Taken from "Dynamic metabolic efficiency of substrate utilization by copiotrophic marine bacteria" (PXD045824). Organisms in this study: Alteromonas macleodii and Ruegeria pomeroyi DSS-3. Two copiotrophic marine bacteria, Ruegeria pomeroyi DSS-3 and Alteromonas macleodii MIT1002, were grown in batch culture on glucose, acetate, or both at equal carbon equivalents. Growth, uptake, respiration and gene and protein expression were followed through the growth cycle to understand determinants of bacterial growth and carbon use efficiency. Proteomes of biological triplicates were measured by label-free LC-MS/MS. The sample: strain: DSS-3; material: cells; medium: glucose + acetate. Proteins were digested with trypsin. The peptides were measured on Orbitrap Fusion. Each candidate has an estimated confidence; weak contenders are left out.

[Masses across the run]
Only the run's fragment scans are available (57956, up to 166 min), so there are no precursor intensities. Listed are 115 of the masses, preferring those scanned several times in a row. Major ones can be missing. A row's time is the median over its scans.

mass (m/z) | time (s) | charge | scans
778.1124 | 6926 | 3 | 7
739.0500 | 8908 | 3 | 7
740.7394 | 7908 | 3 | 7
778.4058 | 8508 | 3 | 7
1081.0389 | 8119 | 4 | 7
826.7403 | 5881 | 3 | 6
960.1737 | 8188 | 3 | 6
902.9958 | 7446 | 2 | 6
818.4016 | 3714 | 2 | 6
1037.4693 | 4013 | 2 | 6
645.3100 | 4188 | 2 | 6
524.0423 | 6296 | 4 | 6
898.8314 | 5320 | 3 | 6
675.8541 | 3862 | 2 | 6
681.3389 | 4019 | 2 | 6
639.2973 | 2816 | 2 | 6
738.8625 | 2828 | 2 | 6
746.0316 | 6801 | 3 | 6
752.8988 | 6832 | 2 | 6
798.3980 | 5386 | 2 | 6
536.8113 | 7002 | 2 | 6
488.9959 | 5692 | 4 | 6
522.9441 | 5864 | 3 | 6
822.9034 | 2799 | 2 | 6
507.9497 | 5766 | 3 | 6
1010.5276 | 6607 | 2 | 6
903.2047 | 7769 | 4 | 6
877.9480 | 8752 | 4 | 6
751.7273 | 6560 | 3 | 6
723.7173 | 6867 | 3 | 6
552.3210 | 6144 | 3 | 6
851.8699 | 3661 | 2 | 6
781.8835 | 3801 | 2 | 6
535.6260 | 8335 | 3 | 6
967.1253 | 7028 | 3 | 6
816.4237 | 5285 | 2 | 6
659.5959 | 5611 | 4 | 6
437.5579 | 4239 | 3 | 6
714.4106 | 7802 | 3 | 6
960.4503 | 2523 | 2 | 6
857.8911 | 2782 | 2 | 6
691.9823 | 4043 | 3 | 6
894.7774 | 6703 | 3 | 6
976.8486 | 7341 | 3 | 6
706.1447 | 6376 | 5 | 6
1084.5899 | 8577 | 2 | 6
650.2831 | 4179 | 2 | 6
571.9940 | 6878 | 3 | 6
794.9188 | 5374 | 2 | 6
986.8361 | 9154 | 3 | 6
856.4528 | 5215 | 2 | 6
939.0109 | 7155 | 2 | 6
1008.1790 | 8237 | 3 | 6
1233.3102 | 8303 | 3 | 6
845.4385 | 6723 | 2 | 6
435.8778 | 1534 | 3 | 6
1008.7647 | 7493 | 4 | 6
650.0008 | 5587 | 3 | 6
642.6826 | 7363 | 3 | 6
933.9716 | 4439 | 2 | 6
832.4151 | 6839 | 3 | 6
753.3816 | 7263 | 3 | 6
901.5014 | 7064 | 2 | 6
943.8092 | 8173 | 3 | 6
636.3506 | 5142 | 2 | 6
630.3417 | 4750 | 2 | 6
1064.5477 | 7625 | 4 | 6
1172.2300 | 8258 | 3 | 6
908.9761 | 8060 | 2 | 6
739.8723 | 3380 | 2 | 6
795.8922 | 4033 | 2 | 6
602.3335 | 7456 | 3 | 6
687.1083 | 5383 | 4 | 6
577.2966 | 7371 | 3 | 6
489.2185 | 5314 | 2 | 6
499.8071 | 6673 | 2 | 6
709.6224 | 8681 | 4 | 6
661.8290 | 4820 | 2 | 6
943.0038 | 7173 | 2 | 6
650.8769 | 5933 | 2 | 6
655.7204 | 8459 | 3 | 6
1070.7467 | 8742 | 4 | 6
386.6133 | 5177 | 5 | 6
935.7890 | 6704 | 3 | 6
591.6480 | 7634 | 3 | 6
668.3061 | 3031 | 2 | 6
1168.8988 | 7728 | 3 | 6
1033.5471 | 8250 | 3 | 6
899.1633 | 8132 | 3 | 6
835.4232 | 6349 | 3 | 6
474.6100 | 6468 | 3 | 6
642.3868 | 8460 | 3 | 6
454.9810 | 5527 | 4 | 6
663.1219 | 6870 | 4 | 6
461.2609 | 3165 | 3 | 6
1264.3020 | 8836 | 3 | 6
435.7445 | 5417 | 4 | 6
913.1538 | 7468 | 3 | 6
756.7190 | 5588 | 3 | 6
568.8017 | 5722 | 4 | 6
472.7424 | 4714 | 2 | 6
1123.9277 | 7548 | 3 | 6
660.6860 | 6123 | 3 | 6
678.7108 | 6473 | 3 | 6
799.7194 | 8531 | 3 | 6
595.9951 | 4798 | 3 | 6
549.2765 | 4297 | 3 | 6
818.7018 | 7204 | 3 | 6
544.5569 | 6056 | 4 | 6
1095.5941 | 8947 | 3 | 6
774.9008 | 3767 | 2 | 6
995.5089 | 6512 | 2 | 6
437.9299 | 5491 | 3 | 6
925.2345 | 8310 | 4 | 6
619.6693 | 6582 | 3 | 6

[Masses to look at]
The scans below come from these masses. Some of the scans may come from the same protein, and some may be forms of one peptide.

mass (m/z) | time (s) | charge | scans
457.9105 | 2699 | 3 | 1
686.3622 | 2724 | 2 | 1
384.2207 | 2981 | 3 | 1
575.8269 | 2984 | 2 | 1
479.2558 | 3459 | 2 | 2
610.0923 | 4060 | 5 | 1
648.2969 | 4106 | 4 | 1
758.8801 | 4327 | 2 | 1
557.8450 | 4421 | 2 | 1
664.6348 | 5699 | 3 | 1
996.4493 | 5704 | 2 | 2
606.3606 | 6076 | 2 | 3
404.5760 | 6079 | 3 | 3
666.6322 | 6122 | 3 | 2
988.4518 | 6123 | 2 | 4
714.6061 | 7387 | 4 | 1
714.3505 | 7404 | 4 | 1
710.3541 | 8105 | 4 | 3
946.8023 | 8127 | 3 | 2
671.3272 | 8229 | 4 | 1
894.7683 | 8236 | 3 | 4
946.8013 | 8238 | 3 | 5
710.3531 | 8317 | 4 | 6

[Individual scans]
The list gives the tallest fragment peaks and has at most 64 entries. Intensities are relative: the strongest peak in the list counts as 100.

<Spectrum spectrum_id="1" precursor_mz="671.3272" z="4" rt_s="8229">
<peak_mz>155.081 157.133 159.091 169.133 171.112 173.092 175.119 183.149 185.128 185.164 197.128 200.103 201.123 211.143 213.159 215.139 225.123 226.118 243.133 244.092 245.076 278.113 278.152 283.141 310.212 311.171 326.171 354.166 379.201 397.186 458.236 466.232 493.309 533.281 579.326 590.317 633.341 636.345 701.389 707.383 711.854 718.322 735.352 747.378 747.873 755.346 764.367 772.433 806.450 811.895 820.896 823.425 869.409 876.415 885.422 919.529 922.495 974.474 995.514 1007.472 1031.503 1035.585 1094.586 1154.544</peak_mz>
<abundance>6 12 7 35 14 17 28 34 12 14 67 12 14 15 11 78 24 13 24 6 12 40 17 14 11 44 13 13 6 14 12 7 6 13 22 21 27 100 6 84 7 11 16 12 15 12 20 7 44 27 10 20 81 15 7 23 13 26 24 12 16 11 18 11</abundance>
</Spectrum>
Proposed sequence: GGYFPVNPIDEAQDLRAEMLSTMK, firm
Protein: Glutamine synthetase (glnA, Q5LR37)
Ion assignments: b3 (278.113) | y2 (278.152) | int PVN (311.171) | int PID (326.171) | y3 (379.201) | int FPVN (458.236) | y4 (466.232) | y5 (579.326) | y10++ (590.317) | y12++ (711.854) | b7-NH3 (718.322) | b7 (735.352) | y13++ (747.378) | y13++ M+1 (747.873) | y14++ (811.895) | y15++ (869.409) | y17++ (974.474) | y18++ (1031.503)

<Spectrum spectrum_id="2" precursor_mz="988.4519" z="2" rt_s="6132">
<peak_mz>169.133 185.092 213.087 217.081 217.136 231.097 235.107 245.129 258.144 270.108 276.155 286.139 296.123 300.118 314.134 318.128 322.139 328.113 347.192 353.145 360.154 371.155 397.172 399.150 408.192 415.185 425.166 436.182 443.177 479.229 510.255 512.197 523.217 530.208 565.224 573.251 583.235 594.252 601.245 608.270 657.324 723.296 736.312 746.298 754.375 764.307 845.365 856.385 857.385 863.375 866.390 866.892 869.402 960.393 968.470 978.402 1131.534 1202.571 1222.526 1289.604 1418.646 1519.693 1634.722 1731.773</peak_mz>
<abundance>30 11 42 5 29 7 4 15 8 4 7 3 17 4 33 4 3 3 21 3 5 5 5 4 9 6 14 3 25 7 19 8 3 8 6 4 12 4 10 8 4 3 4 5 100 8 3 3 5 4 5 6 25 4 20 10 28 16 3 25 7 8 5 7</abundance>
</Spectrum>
Proposed sequence: LMPDTESAYVDPFYAEK, firm
Protein: Glutamine synthetase (glnA, Q5LR37)
Ion assignments: int PD-CO (185.092) | int PD (213.087) | int DT (217.081) | a2 (217.136) | int TE (231.097) | int AY (235.107) | b2 (245.129) | y2-H2O (258.144) | y2 (276.155) | int PDT-H2O (296.123) | int TES-H2O (300.118) | int PDT (314.134) | int TES (318.128) | int SAY (322.139) | y3 (347.192) | int DPF (360.154) | int PFY (408.192) | int PDTE (443.177) | int PFYA (479.229) | y4 (510.255) | int DPFY (523.217) | int PDTES (530.208) | int PDTESA (601.245) | int PFYAE (608.270) | y5 (657.324) | y6 (754.375) | b8 (845.365) | y15-H2O++ (857.385) | y15++ (866.390) | y15++ M+1 (866.892) | y7 (869.402) | y8 (968.470) | y9 (1131.534) | y10 (1202.571) | b11 (1222.526) | y11 (1289.604) | y12 (1418.646) | y13 (1519.693) | y14 (1634.722) | y15 (1731.773)

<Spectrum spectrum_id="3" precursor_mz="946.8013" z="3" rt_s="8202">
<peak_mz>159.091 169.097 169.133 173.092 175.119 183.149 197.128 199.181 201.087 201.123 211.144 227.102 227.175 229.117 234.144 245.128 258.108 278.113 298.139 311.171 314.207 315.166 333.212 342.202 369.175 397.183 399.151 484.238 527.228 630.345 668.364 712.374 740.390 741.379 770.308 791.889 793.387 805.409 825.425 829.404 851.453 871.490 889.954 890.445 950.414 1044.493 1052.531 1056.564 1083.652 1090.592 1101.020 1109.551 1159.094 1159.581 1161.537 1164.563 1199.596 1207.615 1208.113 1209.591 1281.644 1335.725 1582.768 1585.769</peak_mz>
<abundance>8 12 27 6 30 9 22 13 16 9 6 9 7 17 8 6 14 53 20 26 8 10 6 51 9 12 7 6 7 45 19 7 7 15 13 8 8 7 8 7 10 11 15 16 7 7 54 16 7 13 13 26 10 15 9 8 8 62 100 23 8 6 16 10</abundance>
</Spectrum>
Relative to scan 1, the neutral mass is about 156.10 Da heavier. The peaks in common include scan 1's b3. Shifted by that mass, divided by the ion's charge: scan 1's y10++ to 668.364 (y11++ here), y13++ to 825.425 (y14++ here), y14++ to 889.954 (y15++ here), y17++ to 1052.531 (y18++ here), y18++ to 1109.551 (y19++ here).
Proposed sequence: GGYFPVNPIDEAQDLRAEMLSTMKR, good
Protein: Glutamine synthetase (glnA, Q5LR37)
Ion assignments: y1 (175.119) | b3 (278.113) | int PVN (311.171) | y11++ (668.364) | y14++ (825.425) | y15++ (889.954) | y18++ (1052.531) | y19++ (1109.551) | y20++ (1159.094) | y21++ (1207.615) | y21++ M+1 (1208.113) | y11 (1335.725)
Probable second peptide in the scan: IDIIPWNEDQPTFLVNALQPAEVSK, charge 3, m/z 946.49; its peaks: b2 (229.117) | y2 (234.144) | y3 (333.212) | b3 (342.202) | y6 (630.345) | y8 (871.490) | y10 (1056.564)

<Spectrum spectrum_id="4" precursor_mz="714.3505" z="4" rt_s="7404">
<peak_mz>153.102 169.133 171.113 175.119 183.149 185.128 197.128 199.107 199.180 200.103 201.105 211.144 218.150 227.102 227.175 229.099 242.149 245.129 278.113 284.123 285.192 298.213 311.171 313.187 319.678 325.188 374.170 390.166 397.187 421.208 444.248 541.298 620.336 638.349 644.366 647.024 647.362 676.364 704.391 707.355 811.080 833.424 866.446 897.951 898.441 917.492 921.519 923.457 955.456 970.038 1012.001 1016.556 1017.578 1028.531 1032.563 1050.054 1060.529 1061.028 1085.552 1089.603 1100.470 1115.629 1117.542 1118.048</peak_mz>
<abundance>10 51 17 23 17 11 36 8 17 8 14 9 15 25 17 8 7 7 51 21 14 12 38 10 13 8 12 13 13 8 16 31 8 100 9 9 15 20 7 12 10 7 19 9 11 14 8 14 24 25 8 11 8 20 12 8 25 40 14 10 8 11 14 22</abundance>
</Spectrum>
Relative to scan 3, this peptide measures about 15.99 Da heavier. Recurring here: scan 3's b3 and y1. Moved by the same mass, divided by the ion's charge: scan 3's y11++ to 676.364, y14++ to 833.424, y15++ to 897.951, y19++ to 1117.542.
Proposed sequence: GGYFPVNPIDEAQDLRAEM(+15.99)LSTMKR, tentative or GGYFPVNPIDEAQDLRAEMLSTM(+15.99)KR, speculative
Same sequence; the site is what is uncertain.
Protein: Glutamine synthetase (glnA, Q5LR37)
Ion assignments under the best match: y1 (175.119) | b3 (278.113) | y11-CH4SO++ (644.366) | y11++ (676.364) | y18+++ (707.355) | y14++ (833.424) | y15++ (897.951) | y16-CH4SO++ (923.457) | y16++ (955.456) | y17++ (1012.001) | y19-CH4SO++ (1085.552) | y19++ (1117.542) | y19++ M+1 (1118.048)

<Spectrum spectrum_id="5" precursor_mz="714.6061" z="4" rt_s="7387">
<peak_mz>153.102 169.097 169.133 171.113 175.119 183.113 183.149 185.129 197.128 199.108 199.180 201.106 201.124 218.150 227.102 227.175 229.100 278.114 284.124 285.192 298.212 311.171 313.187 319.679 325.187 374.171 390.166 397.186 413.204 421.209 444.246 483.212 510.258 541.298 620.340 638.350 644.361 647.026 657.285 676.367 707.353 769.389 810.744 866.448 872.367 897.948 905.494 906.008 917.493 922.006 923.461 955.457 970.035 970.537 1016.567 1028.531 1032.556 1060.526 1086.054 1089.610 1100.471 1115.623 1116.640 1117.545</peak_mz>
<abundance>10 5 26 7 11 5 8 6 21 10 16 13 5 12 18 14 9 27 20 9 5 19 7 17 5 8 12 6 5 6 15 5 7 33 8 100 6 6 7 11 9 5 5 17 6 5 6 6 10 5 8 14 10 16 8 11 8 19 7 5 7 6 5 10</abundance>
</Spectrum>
Proposed sequence: GGYFPVNPIDEAQDLRAEM(+15.99)LSTMKR via the M+1 peak, tentative or GGYFPVNPIDEAQDLRAEMLSTM(+15.99)KR via the M+1 peak, speculative
Same sequence; the site is what is uncertain.
Protein: Glutamine synthetase (glnA, Q5LR37), if the peptide is right
Ion assignments under the best match: y1 (175.119) | b3 (278.114) | y11-CH4SO++ (644.361) | y11++ (676.367) | y18+++ (707.353) | y21+++ (810.744) | y15++ (897.948) | y16-CH4SO++ (923.461) | y16++ (955.457) | b10 (1060.526) | y19++ (1117.545)

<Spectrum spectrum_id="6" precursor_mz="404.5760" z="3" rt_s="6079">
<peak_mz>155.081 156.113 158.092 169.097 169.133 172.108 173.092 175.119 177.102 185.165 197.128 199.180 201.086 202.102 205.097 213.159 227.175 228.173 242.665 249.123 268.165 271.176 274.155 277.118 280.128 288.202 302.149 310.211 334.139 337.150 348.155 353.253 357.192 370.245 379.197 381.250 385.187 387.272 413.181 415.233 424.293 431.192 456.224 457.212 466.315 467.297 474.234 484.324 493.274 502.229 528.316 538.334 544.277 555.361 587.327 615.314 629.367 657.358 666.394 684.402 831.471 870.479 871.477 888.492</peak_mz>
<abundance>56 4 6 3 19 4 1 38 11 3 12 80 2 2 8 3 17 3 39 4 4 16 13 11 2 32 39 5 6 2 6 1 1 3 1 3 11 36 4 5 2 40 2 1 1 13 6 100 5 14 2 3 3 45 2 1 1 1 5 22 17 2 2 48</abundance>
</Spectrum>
Proposed sequence: LIPGFEAPVLR, firm
Protein: Glutamine synthetase (glnA, Q5LR37)
Ion assignments: int PG (155.081) | y1-NH3 (158.092) | int AP (169.097) | int PV-CO (169.133) | int EA-CO (173.092) | y1 (175.119) | int GF-CO (177.102) | int VL-CO (185.165) | int PV (197.128) | a2 (199.180) | int EA (201.086) | int GF (205.097) | int VL (213.159) | b2 (227.175) | y4++ (242.665) | int FE-CO (249.123) | int IPG (268.165) | y2-NH3 (271.176) | int FE (277.118) | y2 (288.202) | int PGF (302.149) | int PVL (310.211) | int GFE (334.139) | int FEA (348.155) | a4 (353.253) | y3-NH3 (370.245) | b4 (381.250) | y3 (387.272) | int IPGF (415.233) | int PGFE (431.192) | y4-H2O (466.315) | y4-NH3 (467.297) | y4 (484.324) | y9++ (493.274) | int PGFEA (502.229) | b5 (528.316) | y5-NH3 (538.334) | y5 (555.361) | a6 (629.367) | b6 (657.358) | y6-H2O (666.394) | y6 (684.402) | y7 (831.471) | y8-H2O (870.479) | y8 (888.492)

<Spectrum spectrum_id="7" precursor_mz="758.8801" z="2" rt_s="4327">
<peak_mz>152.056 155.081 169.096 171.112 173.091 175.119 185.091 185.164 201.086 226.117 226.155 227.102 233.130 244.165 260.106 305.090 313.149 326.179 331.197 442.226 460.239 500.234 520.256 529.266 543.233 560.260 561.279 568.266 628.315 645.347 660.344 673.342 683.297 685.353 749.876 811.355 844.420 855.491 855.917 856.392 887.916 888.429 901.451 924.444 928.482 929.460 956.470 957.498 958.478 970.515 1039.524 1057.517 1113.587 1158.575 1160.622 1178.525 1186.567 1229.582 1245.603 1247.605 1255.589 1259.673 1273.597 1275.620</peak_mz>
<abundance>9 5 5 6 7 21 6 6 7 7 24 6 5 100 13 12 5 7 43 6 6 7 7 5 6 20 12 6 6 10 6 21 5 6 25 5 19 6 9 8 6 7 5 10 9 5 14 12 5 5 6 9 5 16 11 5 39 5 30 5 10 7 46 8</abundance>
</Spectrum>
Proposed sequence: SGC(+57.02)VRIPWTESPK, firm
Protein: Glutamine synthetase (glnA, Q5LR37)
Ion assignments: int SP (185.091) | y2-H2O (226.155) | y2 (244.165) | int C(+57.02)V (260.106) | b3 (305.090) | y3 (331.197) | y4-H2O (442.226) | y4 (460.239) | b9-H2O++ (520.256) | b9++ (529.266) | b5-NH3 (543.233) | b5 (560.260) | y5 (561.279) | a6 (645.347) | b6 (673.342) | precursor-H2O++ (749.876) | y7 (844.420) | a8 (928.482) | b8 (956.470) | y8 (957.498) | b9-H2O (1039.524) | b9 (1057.517) | a10 (1158.575) | b10 (1186.567) | a11 (1245.603) | b11-H2O (1255.589) | b11 (1273.597)

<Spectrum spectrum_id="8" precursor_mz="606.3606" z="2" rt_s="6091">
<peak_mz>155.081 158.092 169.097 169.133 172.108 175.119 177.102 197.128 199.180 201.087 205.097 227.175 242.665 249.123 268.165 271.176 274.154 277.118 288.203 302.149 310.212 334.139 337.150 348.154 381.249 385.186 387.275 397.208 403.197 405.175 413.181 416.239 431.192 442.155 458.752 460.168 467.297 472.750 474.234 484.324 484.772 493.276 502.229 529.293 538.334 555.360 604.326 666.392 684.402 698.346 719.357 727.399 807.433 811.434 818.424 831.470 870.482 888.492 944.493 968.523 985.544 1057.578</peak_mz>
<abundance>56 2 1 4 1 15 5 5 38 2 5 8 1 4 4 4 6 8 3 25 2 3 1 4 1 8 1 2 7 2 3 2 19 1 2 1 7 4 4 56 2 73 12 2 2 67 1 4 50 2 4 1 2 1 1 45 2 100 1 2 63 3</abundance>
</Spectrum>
Same neutral mass as scan 6, at another charge and at about the same time. Shared peaks include scan 6's y1, y2, y4, y5, y6, y7, y8 and y9++.
Proposed sequence: LIPGFEAPVLR, firm
Protein: Glutamine synthetase (glnA, Q5LR37)
Ion assignments: int PG (155.081) | y1-NH3 (158.092) | int AP (169.097) | int PV-CO (169.133) | y1 (175.119) | int GF-CO (177.102) | int PV (197.128) | a2 (199.180) | int EA (201.087) | int GF (205.097) | b2 (227.175) | int FE-CO (249.123) | int IPG (268.165) | y2-NH3 (271.176) | int FE (277.118) | y2 (288.203) | int PGF (302.149) | int PVL (310.212) | int GFE (334.139) | int FEA (348.154) | b4 (381.249) | int EAPV (397.208) | int GFEA (405.175) | y7++ (416.239) | int PGFE (431.192) | y4-NH3 (467.297) | y4 (484.324) | y9++ (493.276) | int PGFEA (502.229) | y5-NH3 (538.334) | y5 (555.360) | y6-H2O (666.392) | y6 (684.402) | b8-H2O (807.433) | y7 (831.470) | y8-H2O (870.482) | y8 (888.492) | y9-NH3 (968.523) | y9 (985.544)
Probable second peptide in the scan: KGPAPENLHIPVAEFVDENTIK, charge 4, m/z 605.32; its peaks: y5 (604.326) | y6 (719.357) | y7 (818.424) | b9 (944.493) | b10 (1057.578)

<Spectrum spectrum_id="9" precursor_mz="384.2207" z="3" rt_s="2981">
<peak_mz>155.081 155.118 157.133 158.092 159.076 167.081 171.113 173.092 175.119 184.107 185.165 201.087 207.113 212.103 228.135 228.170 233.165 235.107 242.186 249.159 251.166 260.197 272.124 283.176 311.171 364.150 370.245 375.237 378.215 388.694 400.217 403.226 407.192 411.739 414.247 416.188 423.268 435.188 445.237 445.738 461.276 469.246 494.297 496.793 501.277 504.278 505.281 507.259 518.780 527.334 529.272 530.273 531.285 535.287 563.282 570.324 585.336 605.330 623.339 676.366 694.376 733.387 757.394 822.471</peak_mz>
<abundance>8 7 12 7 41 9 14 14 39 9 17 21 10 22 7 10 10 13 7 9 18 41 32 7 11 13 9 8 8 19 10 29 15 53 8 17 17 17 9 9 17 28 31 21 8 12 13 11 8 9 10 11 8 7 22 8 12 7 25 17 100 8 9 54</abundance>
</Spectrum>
Proposed sequence: GTAVKAEAYLK, firm
Protein: Glutamine synthetase (glnA, Q5LR37)
Ion assignments: int TA-H2O (155.081) | b2 (159.076) | int AV (171.113) | int TA (173.092) | int AE (201.087) | int AY-CO (207.113) | b3-H2O (212.103) | int VK (228.170) | int AY (235.107) | y2-H2O (242.186) | y2 (260.197) | int AEA (272.124) | b4-H2O (311.171) | int EAY (364.150) | int AVKA (370.245) | precursor-H2O+++ (378.215) | int KAEA (400.217) | y7-NH3++ (403.226) | y7++ (411.739) | int AEAY (435.188) | y8++ (461.276) | y4 (494.297) | y9++ (496.793) | y5-H2O (605.330) | y5 (623.339) | y6-H2O (676.366) | y6 (694.376) | y7 (822.471)

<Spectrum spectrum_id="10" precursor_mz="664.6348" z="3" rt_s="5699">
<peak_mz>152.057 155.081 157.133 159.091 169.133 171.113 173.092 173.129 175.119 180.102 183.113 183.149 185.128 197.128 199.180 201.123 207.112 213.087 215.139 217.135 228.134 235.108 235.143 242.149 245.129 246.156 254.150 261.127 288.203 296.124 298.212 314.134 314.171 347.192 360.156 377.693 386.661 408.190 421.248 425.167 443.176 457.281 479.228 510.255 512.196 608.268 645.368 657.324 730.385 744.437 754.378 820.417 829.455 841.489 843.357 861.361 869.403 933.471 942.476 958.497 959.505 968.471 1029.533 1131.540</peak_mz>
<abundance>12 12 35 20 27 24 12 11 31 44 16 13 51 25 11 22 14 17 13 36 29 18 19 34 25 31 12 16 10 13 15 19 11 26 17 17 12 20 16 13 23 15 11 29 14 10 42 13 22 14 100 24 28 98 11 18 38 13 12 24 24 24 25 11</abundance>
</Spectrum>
Relative to scan 2, the neutral mass is about 15.99 Da heavier. Recurring here: that scan's y3, y4, y5, y6, y7, y8 and y9. Moved by the same mass: that scan's b2 to 261.127, b8 to 861.361.
Proposed sequence: LM(+15.99)PDTESAYVDPFYAEK, firm
Protein: Glutamine synthetase (glnA, Q5LR37)
Ion assignments: b2-CH4SO (197.128) | b2 (261.127) | int PDT-H2O (296.124) | int PDT (314.134) | y3 (347.192) | int DPF (360.156) | y6++ (377.693) | int PFY (408.190) | int PDTE (443.176) | int PFYA (479.228) | y4 (510.255) | int PFYAE (608.268) | y5 (657.324) | y6 (754.378) | b8-H2O (843.357) | b8 (861.361) | y7 (869.403) | y8 (968.471) | y9 (1131.540)

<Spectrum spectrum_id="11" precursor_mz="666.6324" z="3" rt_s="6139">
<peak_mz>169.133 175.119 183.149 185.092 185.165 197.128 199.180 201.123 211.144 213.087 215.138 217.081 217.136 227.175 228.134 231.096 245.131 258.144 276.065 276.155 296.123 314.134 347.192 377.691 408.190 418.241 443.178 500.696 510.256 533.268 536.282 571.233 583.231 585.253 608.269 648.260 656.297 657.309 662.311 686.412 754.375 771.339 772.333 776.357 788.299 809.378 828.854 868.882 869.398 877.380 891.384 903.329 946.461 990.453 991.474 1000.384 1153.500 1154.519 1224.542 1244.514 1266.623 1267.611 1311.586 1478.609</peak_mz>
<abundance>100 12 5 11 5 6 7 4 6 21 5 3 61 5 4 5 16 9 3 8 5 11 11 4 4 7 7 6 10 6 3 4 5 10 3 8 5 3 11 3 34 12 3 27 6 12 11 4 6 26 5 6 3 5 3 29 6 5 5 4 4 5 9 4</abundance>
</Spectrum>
Compared with scan 2, the neutral mass is about 21.99 Da heavier. Shared peaks include that scan's b2, y2, y3, y4 and y6. Moved by the same mass: that scan's b11 to 1244.514, y7 to 891.384, y8 to 990.453, y10 to 1224.542, y11 to 1311.586.
Proposed sequence: LMPDTESAYVDPFYAEK + a sodium ion in place of a proton (+21.982 Da) (site open), good
Protein: Glutamine synthetase (glnA, Q5LR37)
Ion assignments: a2 (217.136) | b2 (245.131) | y2-H2O (258.144) | y2 (276.155) | int PDT-H2O (296.123) | int PDT (314.134) | y3 (347.192) | y6++ (377.691) | int PFY (408.190) | int PDTE (443.178) | y4 (510.256) | y15+++ (585.253) | int PFYAE (608.269) | y11++ (656.297) | y6 (754.375) | y13++ (771.339) | y14++ (828.854) | y15++ (877.380) | y7 (891.384) | y8 (990.453) | y10 (1224.542) | b11 (1244.514) | y11 (1311.586)

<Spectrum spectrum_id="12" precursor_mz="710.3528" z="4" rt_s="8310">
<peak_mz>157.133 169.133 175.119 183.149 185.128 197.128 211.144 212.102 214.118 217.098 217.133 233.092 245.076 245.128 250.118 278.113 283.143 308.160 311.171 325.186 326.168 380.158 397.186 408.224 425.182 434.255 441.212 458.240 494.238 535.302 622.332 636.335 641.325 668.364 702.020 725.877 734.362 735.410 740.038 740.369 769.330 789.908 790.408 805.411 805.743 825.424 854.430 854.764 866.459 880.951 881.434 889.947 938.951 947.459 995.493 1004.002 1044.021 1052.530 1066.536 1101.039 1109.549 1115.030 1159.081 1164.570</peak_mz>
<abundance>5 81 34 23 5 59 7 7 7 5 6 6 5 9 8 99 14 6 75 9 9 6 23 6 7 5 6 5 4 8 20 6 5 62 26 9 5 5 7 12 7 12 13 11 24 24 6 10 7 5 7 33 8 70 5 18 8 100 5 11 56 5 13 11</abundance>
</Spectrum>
The same neutral mass as scan 3, at another charge, but 2 min later. The peaks in common include scan 3's b3, y1, y11++, y14++, y15++, y18++, y19++ and y20++.
Proposed sequence: GGYFPVNPIDEAQDLRAEMLSTMKR, firm
Protein: Glutamine synthetase (glnA, Q5LR37)
Ion assignments: int PV-CO (169.133) | y1 (175.119) | int PI-CO (183.149) | int PV (197.128) | int PI (211.144) | int NP (212.102) | int VN (214.118) | int FP-CO (217.133) | int DE (245.076) | int FP (245.128) | a3 (250.118) | b3 (278.113) | int PVN (311.171) | int NPI (325.186) | int PID (326.168) | a4 (397.186) | int PVNP (408.224) | b4 (425.182) | y3 (434.255) | int FPVN (458.240) | y4 (535.302) | y5 (622.332) | int PVNPID (636.335) | y11++ (668.364) | y18+++ (702.020) | y12++ (725.877) | y6 (735.410) | y19+++ (740.038) | y19+++ M+1 (740.369) | y13++ (789.908) | y13++ M+1 (790.408) | y21+++ (805.411) | y21+++ M+1 (805.743) | y14++ (825.424) | y22+++ (854.430) | y22+++ M+1 (854.764) | y7 (866.459) | y15-NH3++ (881.434) | y15++ (889.947) | y16-NH3++ (938.951) | y16++ (947.459) | y8 (995.493) | y17++ (1004.002) | y18-NH3++ (1044.021) | y18++ (1052.530) | y9 (1066.536) | y19-NH3++ (1101.039) | y19++ (1109.549) | y20++ (1159.081)

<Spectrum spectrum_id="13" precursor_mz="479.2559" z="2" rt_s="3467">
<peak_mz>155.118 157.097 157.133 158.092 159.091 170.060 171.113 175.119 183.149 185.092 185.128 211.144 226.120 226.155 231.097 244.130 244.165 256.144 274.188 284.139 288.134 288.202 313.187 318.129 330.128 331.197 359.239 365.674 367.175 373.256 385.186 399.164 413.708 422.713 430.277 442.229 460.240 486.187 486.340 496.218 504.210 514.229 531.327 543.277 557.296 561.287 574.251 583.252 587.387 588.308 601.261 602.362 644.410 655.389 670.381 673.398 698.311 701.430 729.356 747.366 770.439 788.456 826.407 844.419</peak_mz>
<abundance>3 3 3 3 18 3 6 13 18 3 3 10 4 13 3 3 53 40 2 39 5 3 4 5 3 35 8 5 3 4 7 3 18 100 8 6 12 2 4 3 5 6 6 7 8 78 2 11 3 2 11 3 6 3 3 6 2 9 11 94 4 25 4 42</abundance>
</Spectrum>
Against scan 7, the neutral mass is about 559.25 Da lighter. The peaks in common include scan 7's y2, y3, y4, y5 and y7.
Proposed sequence: IPWTESPK, firm
Protein: Glutamine synthetase (glnA, Q5LR37)
Ion assignments: int SP-CO (157.097) | Imm-W (159.091) | a2 (183.149) | int SP (185.092) | b2 (211.144) | y2-H2O (226.155) | int TE (231.097) | y2 (244.165) | int PW-CO (256.144) | int PW (284.139) | int WT (288.134) | y3-H2O (313.187) | int TES (318.129) | y3 (331.197) | y6-NH3++ (365.674) | int PWT-H2O (367.175) | int PWT (385.186) | y7-H2O++ (413.708) | y7++ (422.713) | y4-H2O (442.229) | y4 (460.240) | int WTES (504.210) | int PWTE (514.229) | y5-H2O (543.277) | y5 (561.287) | int PWTES (601.261) | int PWTESP (698.311) | y6-H2O (729.356) | y6 (747.366) | y7-H2O (826.407) | y7 (844.419)

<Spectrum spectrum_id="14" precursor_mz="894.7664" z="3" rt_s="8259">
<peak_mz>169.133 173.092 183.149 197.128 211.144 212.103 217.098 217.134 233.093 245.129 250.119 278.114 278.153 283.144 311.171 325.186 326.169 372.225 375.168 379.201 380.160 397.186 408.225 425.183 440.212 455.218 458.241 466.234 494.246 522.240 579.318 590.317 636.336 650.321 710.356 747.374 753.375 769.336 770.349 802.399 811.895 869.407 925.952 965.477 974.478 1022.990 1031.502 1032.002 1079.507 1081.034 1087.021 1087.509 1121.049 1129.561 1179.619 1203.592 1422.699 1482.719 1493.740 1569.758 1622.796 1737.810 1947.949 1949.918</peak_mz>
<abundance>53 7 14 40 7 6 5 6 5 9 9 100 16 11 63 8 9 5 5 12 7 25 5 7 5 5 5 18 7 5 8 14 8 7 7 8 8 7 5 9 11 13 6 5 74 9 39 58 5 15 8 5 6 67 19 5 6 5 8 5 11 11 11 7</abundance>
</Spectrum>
Same neutral mass as scan 1, in a different charge state. The peaks in common include scan 1's y4, y5, y10++, y13++, y14++, y15++, y17++ and y18++.
Proposed sequence: GGYFPVNPIDEAQDLRAEMLSTMK, firm
Protein: Glutamine synthetase (glnA, Q5LR37)
Ion assignments: int PV-CO (169.133) | int PI-CO (183.149) | int PV (197.128) | int PI (211.144) | int NP (212.103) | int FP-CO (217.134) | int TM (233.093) | int FP (245.129) | a3 (250.119) | b3 (278.114) | y2 (278.153) | int PVN (311.171) | int NPI (325.186) | int PID (326.169) | y3 (379.201) | a4 (397.186) | int PVNP (408.225) | b4 (425.183) | int NPID (440.212) | int FPVN (458.241) | y4 (466.234) | b5 (522.240) | y5 (579.318) | y10++ (590.317) | int PVNPID (636.336) | y6 (710.356) | y13++ (747.374) | y21+++ (802.399) | y14++ (811.895) | y15++ (869.407) | y16++ (925.952) | y17-H2O++ (965.477) | y17++ (974.478) | y18-NH3++ (1022.990) | y18++ (1031.502) | y18++ M+1 (1032.002) | y19++ (1081.034) | y20-NH3++ (1121.049) | y20++ (1129.561) | y10 (1179.619) | y12 (1422.699) | y13 (1493.740) | y14 (1622.796) | y15 (1737.810) | y17 (1947.949)

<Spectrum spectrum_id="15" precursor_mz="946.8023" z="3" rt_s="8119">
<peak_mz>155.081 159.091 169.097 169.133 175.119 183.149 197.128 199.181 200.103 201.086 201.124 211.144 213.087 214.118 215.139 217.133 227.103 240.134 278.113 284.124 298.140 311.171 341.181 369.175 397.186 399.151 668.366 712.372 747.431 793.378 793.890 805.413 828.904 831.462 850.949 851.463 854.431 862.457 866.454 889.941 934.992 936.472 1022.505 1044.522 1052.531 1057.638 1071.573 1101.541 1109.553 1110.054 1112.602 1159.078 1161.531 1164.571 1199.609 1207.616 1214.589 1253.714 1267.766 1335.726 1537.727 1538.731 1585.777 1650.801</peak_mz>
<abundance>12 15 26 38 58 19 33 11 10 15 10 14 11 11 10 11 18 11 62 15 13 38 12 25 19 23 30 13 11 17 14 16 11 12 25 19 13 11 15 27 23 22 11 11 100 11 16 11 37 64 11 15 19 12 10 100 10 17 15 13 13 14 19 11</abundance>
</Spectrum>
The same neutral mass as scan 12, in a different charge state, but 3 min earlier. Recurring here: that scan's y1, y7, y11++, y15++, y18++, y19++, y20++ and y22+++.
Proposed sequence: GGYFPVNPIDEAQDLRAEMLSTMKR, good
Protein: Glutamine synthetase (glnA, Q5LR37)
Ion assignments: y1 (175.119) | b3 (278.113) | int PVN (311.171) | y11++ (668.366) | y22+++ (854.431) | y7 (866.454) | y15++ (889.941) | y18++ (1052.531) | y19++ (1109.553) | y19++ M+1 (1110.054) | y20++ (1159.078) | y21++ (1207.616) | y11 (1335.726)

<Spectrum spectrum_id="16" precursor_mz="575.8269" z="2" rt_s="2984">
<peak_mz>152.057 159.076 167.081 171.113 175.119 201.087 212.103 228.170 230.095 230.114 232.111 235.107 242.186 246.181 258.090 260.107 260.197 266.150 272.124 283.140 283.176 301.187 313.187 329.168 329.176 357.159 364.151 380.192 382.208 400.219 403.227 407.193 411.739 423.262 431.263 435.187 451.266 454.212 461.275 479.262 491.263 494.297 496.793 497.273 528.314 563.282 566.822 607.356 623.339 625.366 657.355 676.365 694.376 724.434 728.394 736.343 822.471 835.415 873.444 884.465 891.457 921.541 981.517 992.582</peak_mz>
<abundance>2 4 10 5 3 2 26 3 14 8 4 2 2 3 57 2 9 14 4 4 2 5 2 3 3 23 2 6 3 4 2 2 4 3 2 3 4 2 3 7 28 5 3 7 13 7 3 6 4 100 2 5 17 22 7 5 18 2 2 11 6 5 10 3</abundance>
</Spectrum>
Same neutral mass as scan 9, at another charge and at about the same time. Shared peaks include scan 9's y2, y4, y5, y6, y7, y7++, y8++ and y9++.
Proposed sequence: GTAVKAEAYLK, firm
Protein: Glutamine synthetase (glnA, Q5LR37)
Ion assignments: b2 (159.076) | b3-H2O (212.103) | b3 (230.114) | y2-H2O (242.186) | y2 (260.197) | int AEA (272.124) | int EAY (364.151) | int KAEA (400.219) | y7-NH3++ (403.227) | y7++ (411.739) | y3 (423.262) | int AEAY (435.187) | y8++ (461.275) | y4 (494.297) | y9++ (496.793) | b6 (528.314) | precursor-H2O++ (566.822) | y5 (623.339) | b7 (657.355) | y6-H2O (676.365) | y6 (694.376) | b8 (728.394) | y7 (822.471) | b9-H2O (873.444) | b9 (891.457) | y8 (921.541) | y9 (992.582)
Probable second peptide in the scan: AVPC(+57.02)VPPGQVK, charge 2, m/z 576.31; its peaks: b2 (171.113) | y2 (246.181) | y4 (431.263) | y6 (625.366) | y7 (724.434) | y8 (884.465) | y9 (981.517)

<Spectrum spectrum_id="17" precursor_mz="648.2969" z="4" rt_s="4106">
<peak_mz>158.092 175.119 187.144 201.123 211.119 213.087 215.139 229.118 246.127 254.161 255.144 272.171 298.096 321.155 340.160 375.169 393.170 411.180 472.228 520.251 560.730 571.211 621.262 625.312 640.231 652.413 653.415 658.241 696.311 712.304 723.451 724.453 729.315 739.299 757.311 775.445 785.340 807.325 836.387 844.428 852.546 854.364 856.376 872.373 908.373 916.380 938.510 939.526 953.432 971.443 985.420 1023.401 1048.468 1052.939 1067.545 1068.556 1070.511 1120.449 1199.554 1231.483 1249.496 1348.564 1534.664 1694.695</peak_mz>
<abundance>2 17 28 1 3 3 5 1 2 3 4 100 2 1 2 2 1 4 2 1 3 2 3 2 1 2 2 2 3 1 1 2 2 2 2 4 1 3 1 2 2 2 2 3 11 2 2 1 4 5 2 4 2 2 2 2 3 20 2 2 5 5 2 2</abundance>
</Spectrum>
Proposed sequence: TIC(+57.02)IHC(+57.02)SVVEPDTGEAYDRDPR, good
Protein: Glutamine synthetase (glnA, Q5LR37)
Ion assignments: y1-NH3 (158.092) | y1 (175.119) | a2 (187.144) | int VE-CO (201.123) | int PD (213.087) | b2 (215.139) | int VE (229.118) | y2-H2O (254.161) | y2-NH3 (255.144) | y2 (272.171) | int HC(+57.02) (298.096) | y5-NH3++ (321.155) | b3 (375.169) | b6++ (393.170) | int C(+57.02)IH (411.180) | int C(+57.02)IHC(+57.02) (571.211) | b5 (625.312) | y12++ (696.311) | b6 (785.340) | b7-H2O (854.364) | b7 (872.373) | b8-H2O (953.432) | b8 (971.443) | b9 (1070.511) | b10 (1199.554)
Probable second peptide in the scan: AREYPLNLYR, charge 2, m/z 647.85; its peaks: b4 (520.251) | y6 (775.445) | b7 (844.428) | y7 (938.510) | y8 (1067.545)

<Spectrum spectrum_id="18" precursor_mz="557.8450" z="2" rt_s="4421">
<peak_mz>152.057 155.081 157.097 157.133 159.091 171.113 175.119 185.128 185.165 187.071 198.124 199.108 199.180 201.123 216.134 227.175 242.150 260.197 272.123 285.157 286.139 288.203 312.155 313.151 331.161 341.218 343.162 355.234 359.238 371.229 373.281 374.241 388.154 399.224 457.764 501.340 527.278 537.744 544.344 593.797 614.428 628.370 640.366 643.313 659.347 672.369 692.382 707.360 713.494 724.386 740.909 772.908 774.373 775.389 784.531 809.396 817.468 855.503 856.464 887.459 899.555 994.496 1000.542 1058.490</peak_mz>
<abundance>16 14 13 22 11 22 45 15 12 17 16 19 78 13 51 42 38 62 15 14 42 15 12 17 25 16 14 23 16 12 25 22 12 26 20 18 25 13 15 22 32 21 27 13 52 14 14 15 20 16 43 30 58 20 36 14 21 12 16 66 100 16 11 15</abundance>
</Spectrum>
Proposed sequence: SKDAVLQLIK, firm
Protein: Glutamine synthetase (glnA, Q5LR37)
Ion assignments: b2-H2O (198.124) | b2-NH3 (199.108) | b2 (216.134) | y2 (260.197) | int DAV (286.139) | b3-H2O (313.151) | b3 (331.161) | int VLQ (341.218) | int LQL (355.234) | y3 (373.281) | int DAVL (399.224) | y4 (501.340) | y5 (614.428) | y6 (713.494) | y7 (784.531) | y8 (899.555)

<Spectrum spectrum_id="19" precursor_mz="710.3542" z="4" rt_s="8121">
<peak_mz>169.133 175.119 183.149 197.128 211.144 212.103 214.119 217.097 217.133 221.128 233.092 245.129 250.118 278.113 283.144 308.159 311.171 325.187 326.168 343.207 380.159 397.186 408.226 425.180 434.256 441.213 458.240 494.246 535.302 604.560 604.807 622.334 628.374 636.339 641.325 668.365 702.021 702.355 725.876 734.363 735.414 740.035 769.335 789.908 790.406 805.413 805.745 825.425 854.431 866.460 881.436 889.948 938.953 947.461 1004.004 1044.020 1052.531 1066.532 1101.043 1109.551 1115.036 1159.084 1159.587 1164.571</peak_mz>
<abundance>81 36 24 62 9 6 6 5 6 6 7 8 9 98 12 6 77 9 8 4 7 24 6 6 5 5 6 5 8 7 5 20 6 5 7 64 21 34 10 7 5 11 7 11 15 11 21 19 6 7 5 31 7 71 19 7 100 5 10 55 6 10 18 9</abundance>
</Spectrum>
Same neutral mass as scan 15, at another charge and at about the same time. Shared peaks include scan 15's y1, y7, y11++, y15++, y18++, y19++, y20++ and y22+++.
Proposed sequence: GGYFPVNPIDEAQDLRAEMLSTMKR, firm
Protein: Glutamine synthetase (glnA, Q5LR37)
Ion assignments: int PV-CO (169.133) | y1 (175.119) | int PI-CO (183.149) | int PV (197.128) | int PI (211.144) | int NP (212.103) | int VN (214.119) | int FP-CO (217.133) | int FP (245.129) | a3 (250.118) | b3 (278.113) | int PVN (311.171) | int NPI (325.187) | int PID (326.168) | a4 (397.186) | int PVNP (408.226) | b4 (425.180) | y3 (434.256) | int FPVN (458.240) | y4 (535.302) | y5 (622.334) | int PVNPID (636.339) | y11++ (668.365) | y18+++ (702.021) | y18+++ M+1 (702.355) | y12++ (725.876) | y6 (735.414) | y19+++ (740.035) | y13++ (789.908) | y13++ M+1 (790.406) | y21+++ (805.413) | y21+++ M+1 (805.745) | y14++ (825.425) | y22+++ (854.431) | y7 (866.460) | y15-NH3++ (881.436) | y15++ (889.948) | y16-NH3++ (938.953) | y16++ (947.461) | y17++ (1004.004) | y18-NH3++ (1044.020) | y18++ (1052.531) | y9 (1066.532) | y19-NH3++ (1101.043) | y19++ (1109.551) | y20++ (1159.084) | y20++ M+1 (1159.587)

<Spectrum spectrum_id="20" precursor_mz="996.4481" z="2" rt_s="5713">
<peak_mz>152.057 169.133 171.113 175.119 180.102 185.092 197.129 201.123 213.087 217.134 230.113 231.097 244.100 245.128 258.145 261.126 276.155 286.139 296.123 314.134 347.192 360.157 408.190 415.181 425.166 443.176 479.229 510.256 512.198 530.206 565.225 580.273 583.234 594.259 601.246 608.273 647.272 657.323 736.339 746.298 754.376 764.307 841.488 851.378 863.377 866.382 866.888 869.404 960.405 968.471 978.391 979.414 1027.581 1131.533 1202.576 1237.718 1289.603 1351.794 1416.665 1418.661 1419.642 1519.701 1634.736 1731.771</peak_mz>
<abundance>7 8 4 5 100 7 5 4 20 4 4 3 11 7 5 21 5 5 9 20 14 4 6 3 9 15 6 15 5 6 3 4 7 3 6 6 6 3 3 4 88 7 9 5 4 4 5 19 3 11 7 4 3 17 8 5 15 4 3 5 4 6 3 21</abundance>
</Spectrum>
Same neutral mass as scan 10, in a different charge state and at about the same time. Recurring here: that scan's b2, y3, y4, y5, y6, y7, y8 and y9.
Proposed sequence: LM(+15.99)PDTESAYVDPFYAEK, firm
Protein: Glutamine synthetase (glnA, Q5LR37)
Ion assignments: int PD-CO (185.092) | b2-CH4SO (197.129) | int PD (213.087) | int PF-CO (217.134) | int TE (231.097) | int PF (245.128) | y2-H2O (258.145) | b2 (261.126) | y2 (276.155) | int PDT-H2O (296.123) | int PDT (314.134) | y3 (347.192) | int DPF (360.157) | int PFY (408.190) | int PDTE (443.176) | int PFYA (479.229) | y4 (510.256) | int PDTES (530.206) | int PDTESA (601.246) | int PFYAE (608.273) | y5 (657.323) | y6 (754.376) | y15++ (866.382) | y15++ M+1 (866.888) | y7 (869.404) | y8 (968.471) | y9 (1131.533) | y10 (1202.576) | y11 (1289.603) | y13 (1519.701) | y15 (1731.771)

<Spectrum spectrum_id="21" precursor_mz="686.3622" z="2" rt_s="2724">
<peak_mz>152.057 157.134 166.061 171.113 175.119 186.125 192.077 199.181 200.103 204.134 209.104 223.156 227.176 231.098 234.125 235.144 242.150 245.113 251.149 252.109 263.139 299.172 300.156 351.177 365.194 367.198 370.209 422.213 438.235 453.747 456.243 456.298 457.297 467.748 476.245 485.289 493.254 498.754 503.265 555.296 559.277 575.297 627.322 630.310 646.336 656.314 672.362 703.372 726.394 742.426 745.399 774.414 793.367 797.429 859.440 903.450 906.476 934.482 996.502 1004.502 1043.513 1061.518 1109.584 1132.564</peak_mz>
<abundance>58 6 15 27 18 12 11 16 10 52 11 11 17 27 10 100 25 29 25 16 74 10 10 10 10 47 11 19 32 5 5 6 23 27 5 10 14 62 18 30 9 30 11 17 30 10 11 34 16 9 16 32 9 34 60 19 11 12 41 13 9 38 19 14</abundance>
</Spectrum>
Proposed sequence: YVIHNVAHAYGK, firm
Protein: Glutamine synthetase (glnA, Q5LR37)
Ion assignments: y2-H2O (186.125) | y2 (204.134) | int AH (209.104) | int IH-CO (223.156) | a2 (235.144) | int IH (251.149) | int HN (252.109) | b2 (263.139) | int HNV (351.177) | int IHN (365.194) | y3 (367.198) | int HNVA (422.213) | y4 (438.235) | b8++ (467.748) | y9++ (498.754) | b9++ (503.265) | y10++ (555.296) | y5 (575.297) | b5 (627.322) | y6 (646.336) | b6 (726.394) | y7 (745.399) | b7 (797.429) | y8 (859.440) | b8 (934.482) | y9 (996.502) | y10 (1109.584)
Probable second peptide in the scan: VAAAGTEAGAVETAR, charge 2, m/z 687.35; its peaks: b2 (171.113) | y1 (175.119) | b3 (242.150) | b5 (370.209) | y4 (476.245) | y7 (703.372) | y8 (774.414) | y9 (903.450) | y10 (1004.502) | y11 (1061.518) | y12 (1132.564)

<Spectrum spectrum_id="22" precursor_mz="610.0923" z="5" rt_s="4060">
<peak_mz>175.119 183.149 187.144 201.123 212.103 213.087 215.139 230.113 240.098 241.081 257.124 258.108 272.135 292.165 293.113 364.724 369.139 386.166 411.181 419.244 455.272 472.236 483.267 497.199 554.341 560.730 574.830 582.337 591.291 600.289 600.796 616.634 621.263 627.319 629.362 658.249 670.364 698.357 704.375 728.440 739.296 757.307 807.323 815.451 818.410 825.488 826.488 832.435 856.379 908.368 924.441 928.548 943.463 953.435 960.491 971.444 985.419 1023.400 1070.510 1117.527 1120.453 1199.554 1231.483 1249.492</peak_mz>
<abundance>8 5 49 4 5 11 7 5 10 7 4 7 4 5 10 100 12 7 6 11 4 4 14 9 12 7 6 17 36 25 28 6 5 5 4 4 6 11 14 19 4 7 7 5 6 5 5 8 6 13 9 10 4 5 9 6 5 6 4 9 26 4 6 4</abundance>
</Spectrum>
Relative to scan 17, the neutral mass is about 456.27 Da heavier. Recurring here: that scan's b2, b8, b9 and b10. Moved by the same mass, divided by the ion's charge: scan 17's y2 to 728.440 (y7 here), y12++ to 924.441 (y17++ here).
Proposed sequence: TIC(+57.02)IHC(+57.02)SVVEPDTGEAYDRDPRGTAVK, tentative
Protein: Glutamine synthetase (glnA, Q5LR37), if the peptide is right
Ion assignments: a2 (187.144) | y4-NH3++ (201.123) | int GTA-H2O (212.103) | b2 (215.139) | int GTA (230.113) | y7++ (364.724) | int C(+57.02)IH (411.181) | int PRGTA (483.267) | int PRGTAV (582.337) | y17+++ (616.634) | y7 (728.440) | y15++ (818.410) | y17++ (924.441) | b8-H2O (953.435) | b8 (971.444) | b9 (1070.510) | b10 (1199.554)
Probable second peptide in the scan: QEQQIGDLMR, charge 2, m/z 609.30; its peaks: y1 (175.119) | b2 (258.108) | b3 (386.166) | y3 (419.244) | y5 (591.291) | y6 (704.375) | y7 (832.435) | y8 (960.491)

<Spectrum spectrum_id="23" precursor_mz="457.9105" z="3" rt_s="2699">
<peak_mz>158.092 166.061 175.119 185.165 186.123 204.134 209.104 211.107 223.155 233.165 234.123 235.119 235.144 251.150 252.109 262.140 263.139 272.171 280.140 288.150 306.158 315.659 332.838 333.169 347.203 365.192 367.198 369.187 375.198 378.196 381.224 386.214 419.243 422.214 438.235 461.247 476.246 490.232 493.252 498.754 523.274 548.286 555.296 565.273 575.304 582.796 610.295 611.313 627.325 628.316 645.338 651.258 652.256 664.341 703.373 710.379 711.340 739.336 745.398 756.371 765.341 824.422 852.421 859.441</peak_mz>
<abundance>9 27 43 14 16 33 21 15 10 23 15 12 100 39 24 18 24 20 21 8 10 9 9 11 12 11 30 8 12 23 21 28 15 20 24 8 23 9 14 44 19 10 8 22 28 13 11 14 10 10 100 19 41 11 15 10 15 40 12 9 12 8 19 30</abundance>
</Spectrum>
Same neutral mass as scan 21, in a different charge state and at about the same time. The peaks in common include scan 21's b5, y2, y3, y4, y7, y8, y9++ and y10++.
Proposed sequence: YVIHNVAHAYGK, firm
Protein: Glutamine synthetase (glnA, Q5LR37)
Ion assignments: y2-H2O (186.123) | y2 (204.134) | y4-NH3++ (211.107) | a2 (235.144) | b2 (263.139) | int AHA (280.140) | y5++ (288.150) | y9+++ (332.838) | y9+++ M+1 (333.169) | int IHN (365.192) | y3 (367.198) | int HNVA (422.214) | y4 (438.235) | y9++ (498.754) | y10++ (555.296) | b5-NH3 (610.295) | b5 (627.325) | y7 (745.398) | y8 (859.441)
Probable second peptide in the scan: AHGIDAVVTEPHK, charge 3, m/z 458.58; its peaks: b2 (209.104) | y3 (381.224) | b6 (565.273) | y5 (611.313) | b7 (664.341) | y6 (710.379)

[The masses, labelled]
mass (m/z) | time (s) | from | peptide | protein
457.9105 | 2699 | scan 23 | YVIHNVAHAYGK | glnA
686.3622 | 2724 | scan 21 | YVIHNVAHAYGK | glnA
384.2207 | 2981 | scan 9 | GTAVKAEAYLK | glnA
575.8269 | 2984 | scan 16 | GTAVKAEAYLK | glnA
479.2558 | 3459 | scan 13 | IPWTESPK | glnA
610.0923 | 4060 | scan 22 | TIC(+57.02)IHC(+57.02)SVVEPDTGEAYDRDPRGTAVK (uncertain) | glnA, if the peptide is right
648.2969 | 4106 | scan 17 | TIC(+57.02)IHC(+57.02)SVVEPDTGEAYDRDPR | glnA
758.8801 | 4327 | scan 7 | SGC(+57.02)VRIPWTESPK | glnA
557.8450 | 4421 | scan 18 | SKDAVLQLIK | glnA
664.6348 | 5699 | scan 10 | LM(+15.99)PDTESAYVDPFYAEK | glnA
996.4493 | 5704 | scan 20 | LM(+15.99)PDTESAYVDPFYAEK | glnA
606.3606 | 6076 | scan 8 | LIPGFEAPVLR | glnA
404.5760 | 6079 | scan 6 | LIPGFEAPVLR | glnA
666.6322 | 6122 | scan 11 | LMPDTESAYVDPFYAEK, carrying a sodium ion in place of a proton (+21.982 Da) at an undetermined site | glnA
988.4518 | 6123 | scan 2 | LMPDTESAYVDPFYAEK | glnA
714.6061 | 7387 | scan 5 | GGYFPVNPIDEAQDLRAEM(+15.99)LSTMKR via the M+1 peak (only a guess) | glnA, if the peptide is right
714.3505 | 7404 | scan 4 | GGYFPVNPIDEAQDLRAEM(+15.99)LSTMKR (site uncertain) | glnA
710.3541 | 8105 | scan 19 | GGYFPVNPIDEAQDLRAEMLSTMKR | glnA
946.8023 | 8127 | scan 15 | GGYFPVNPIDEAQDLRAEMLSTMKR | glnA
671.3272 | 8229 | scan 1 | GGYFPVNPIDEAQDLRAEMLSTMK | glnA
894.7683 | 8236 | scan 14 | GGYFPVNPIDEAQDLRAEMLSTMK | glnA
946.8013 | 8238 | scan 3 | GGYFPVNPIDEAQDLRAEMLSTMKR | glnA
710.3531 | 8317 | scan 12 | GGYFPVNPIDEAQDLRAEMLSTMKR | glnA

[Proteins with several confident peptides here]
- Scans 1, 2, 3, 4, 6, 7, 8, 9, 10, 11, 12, 13, 14, 15, 16, 17, 18, 19, 20, 21 and 23: 10 peptides of Glutamine synthetase (glnA, Q5LR37). These scans cover residues 2-11, 68-117, 178-202, 240-251, 322-332 and 340-352 of its 468 residues. Scans 5 and 22 may belong here too.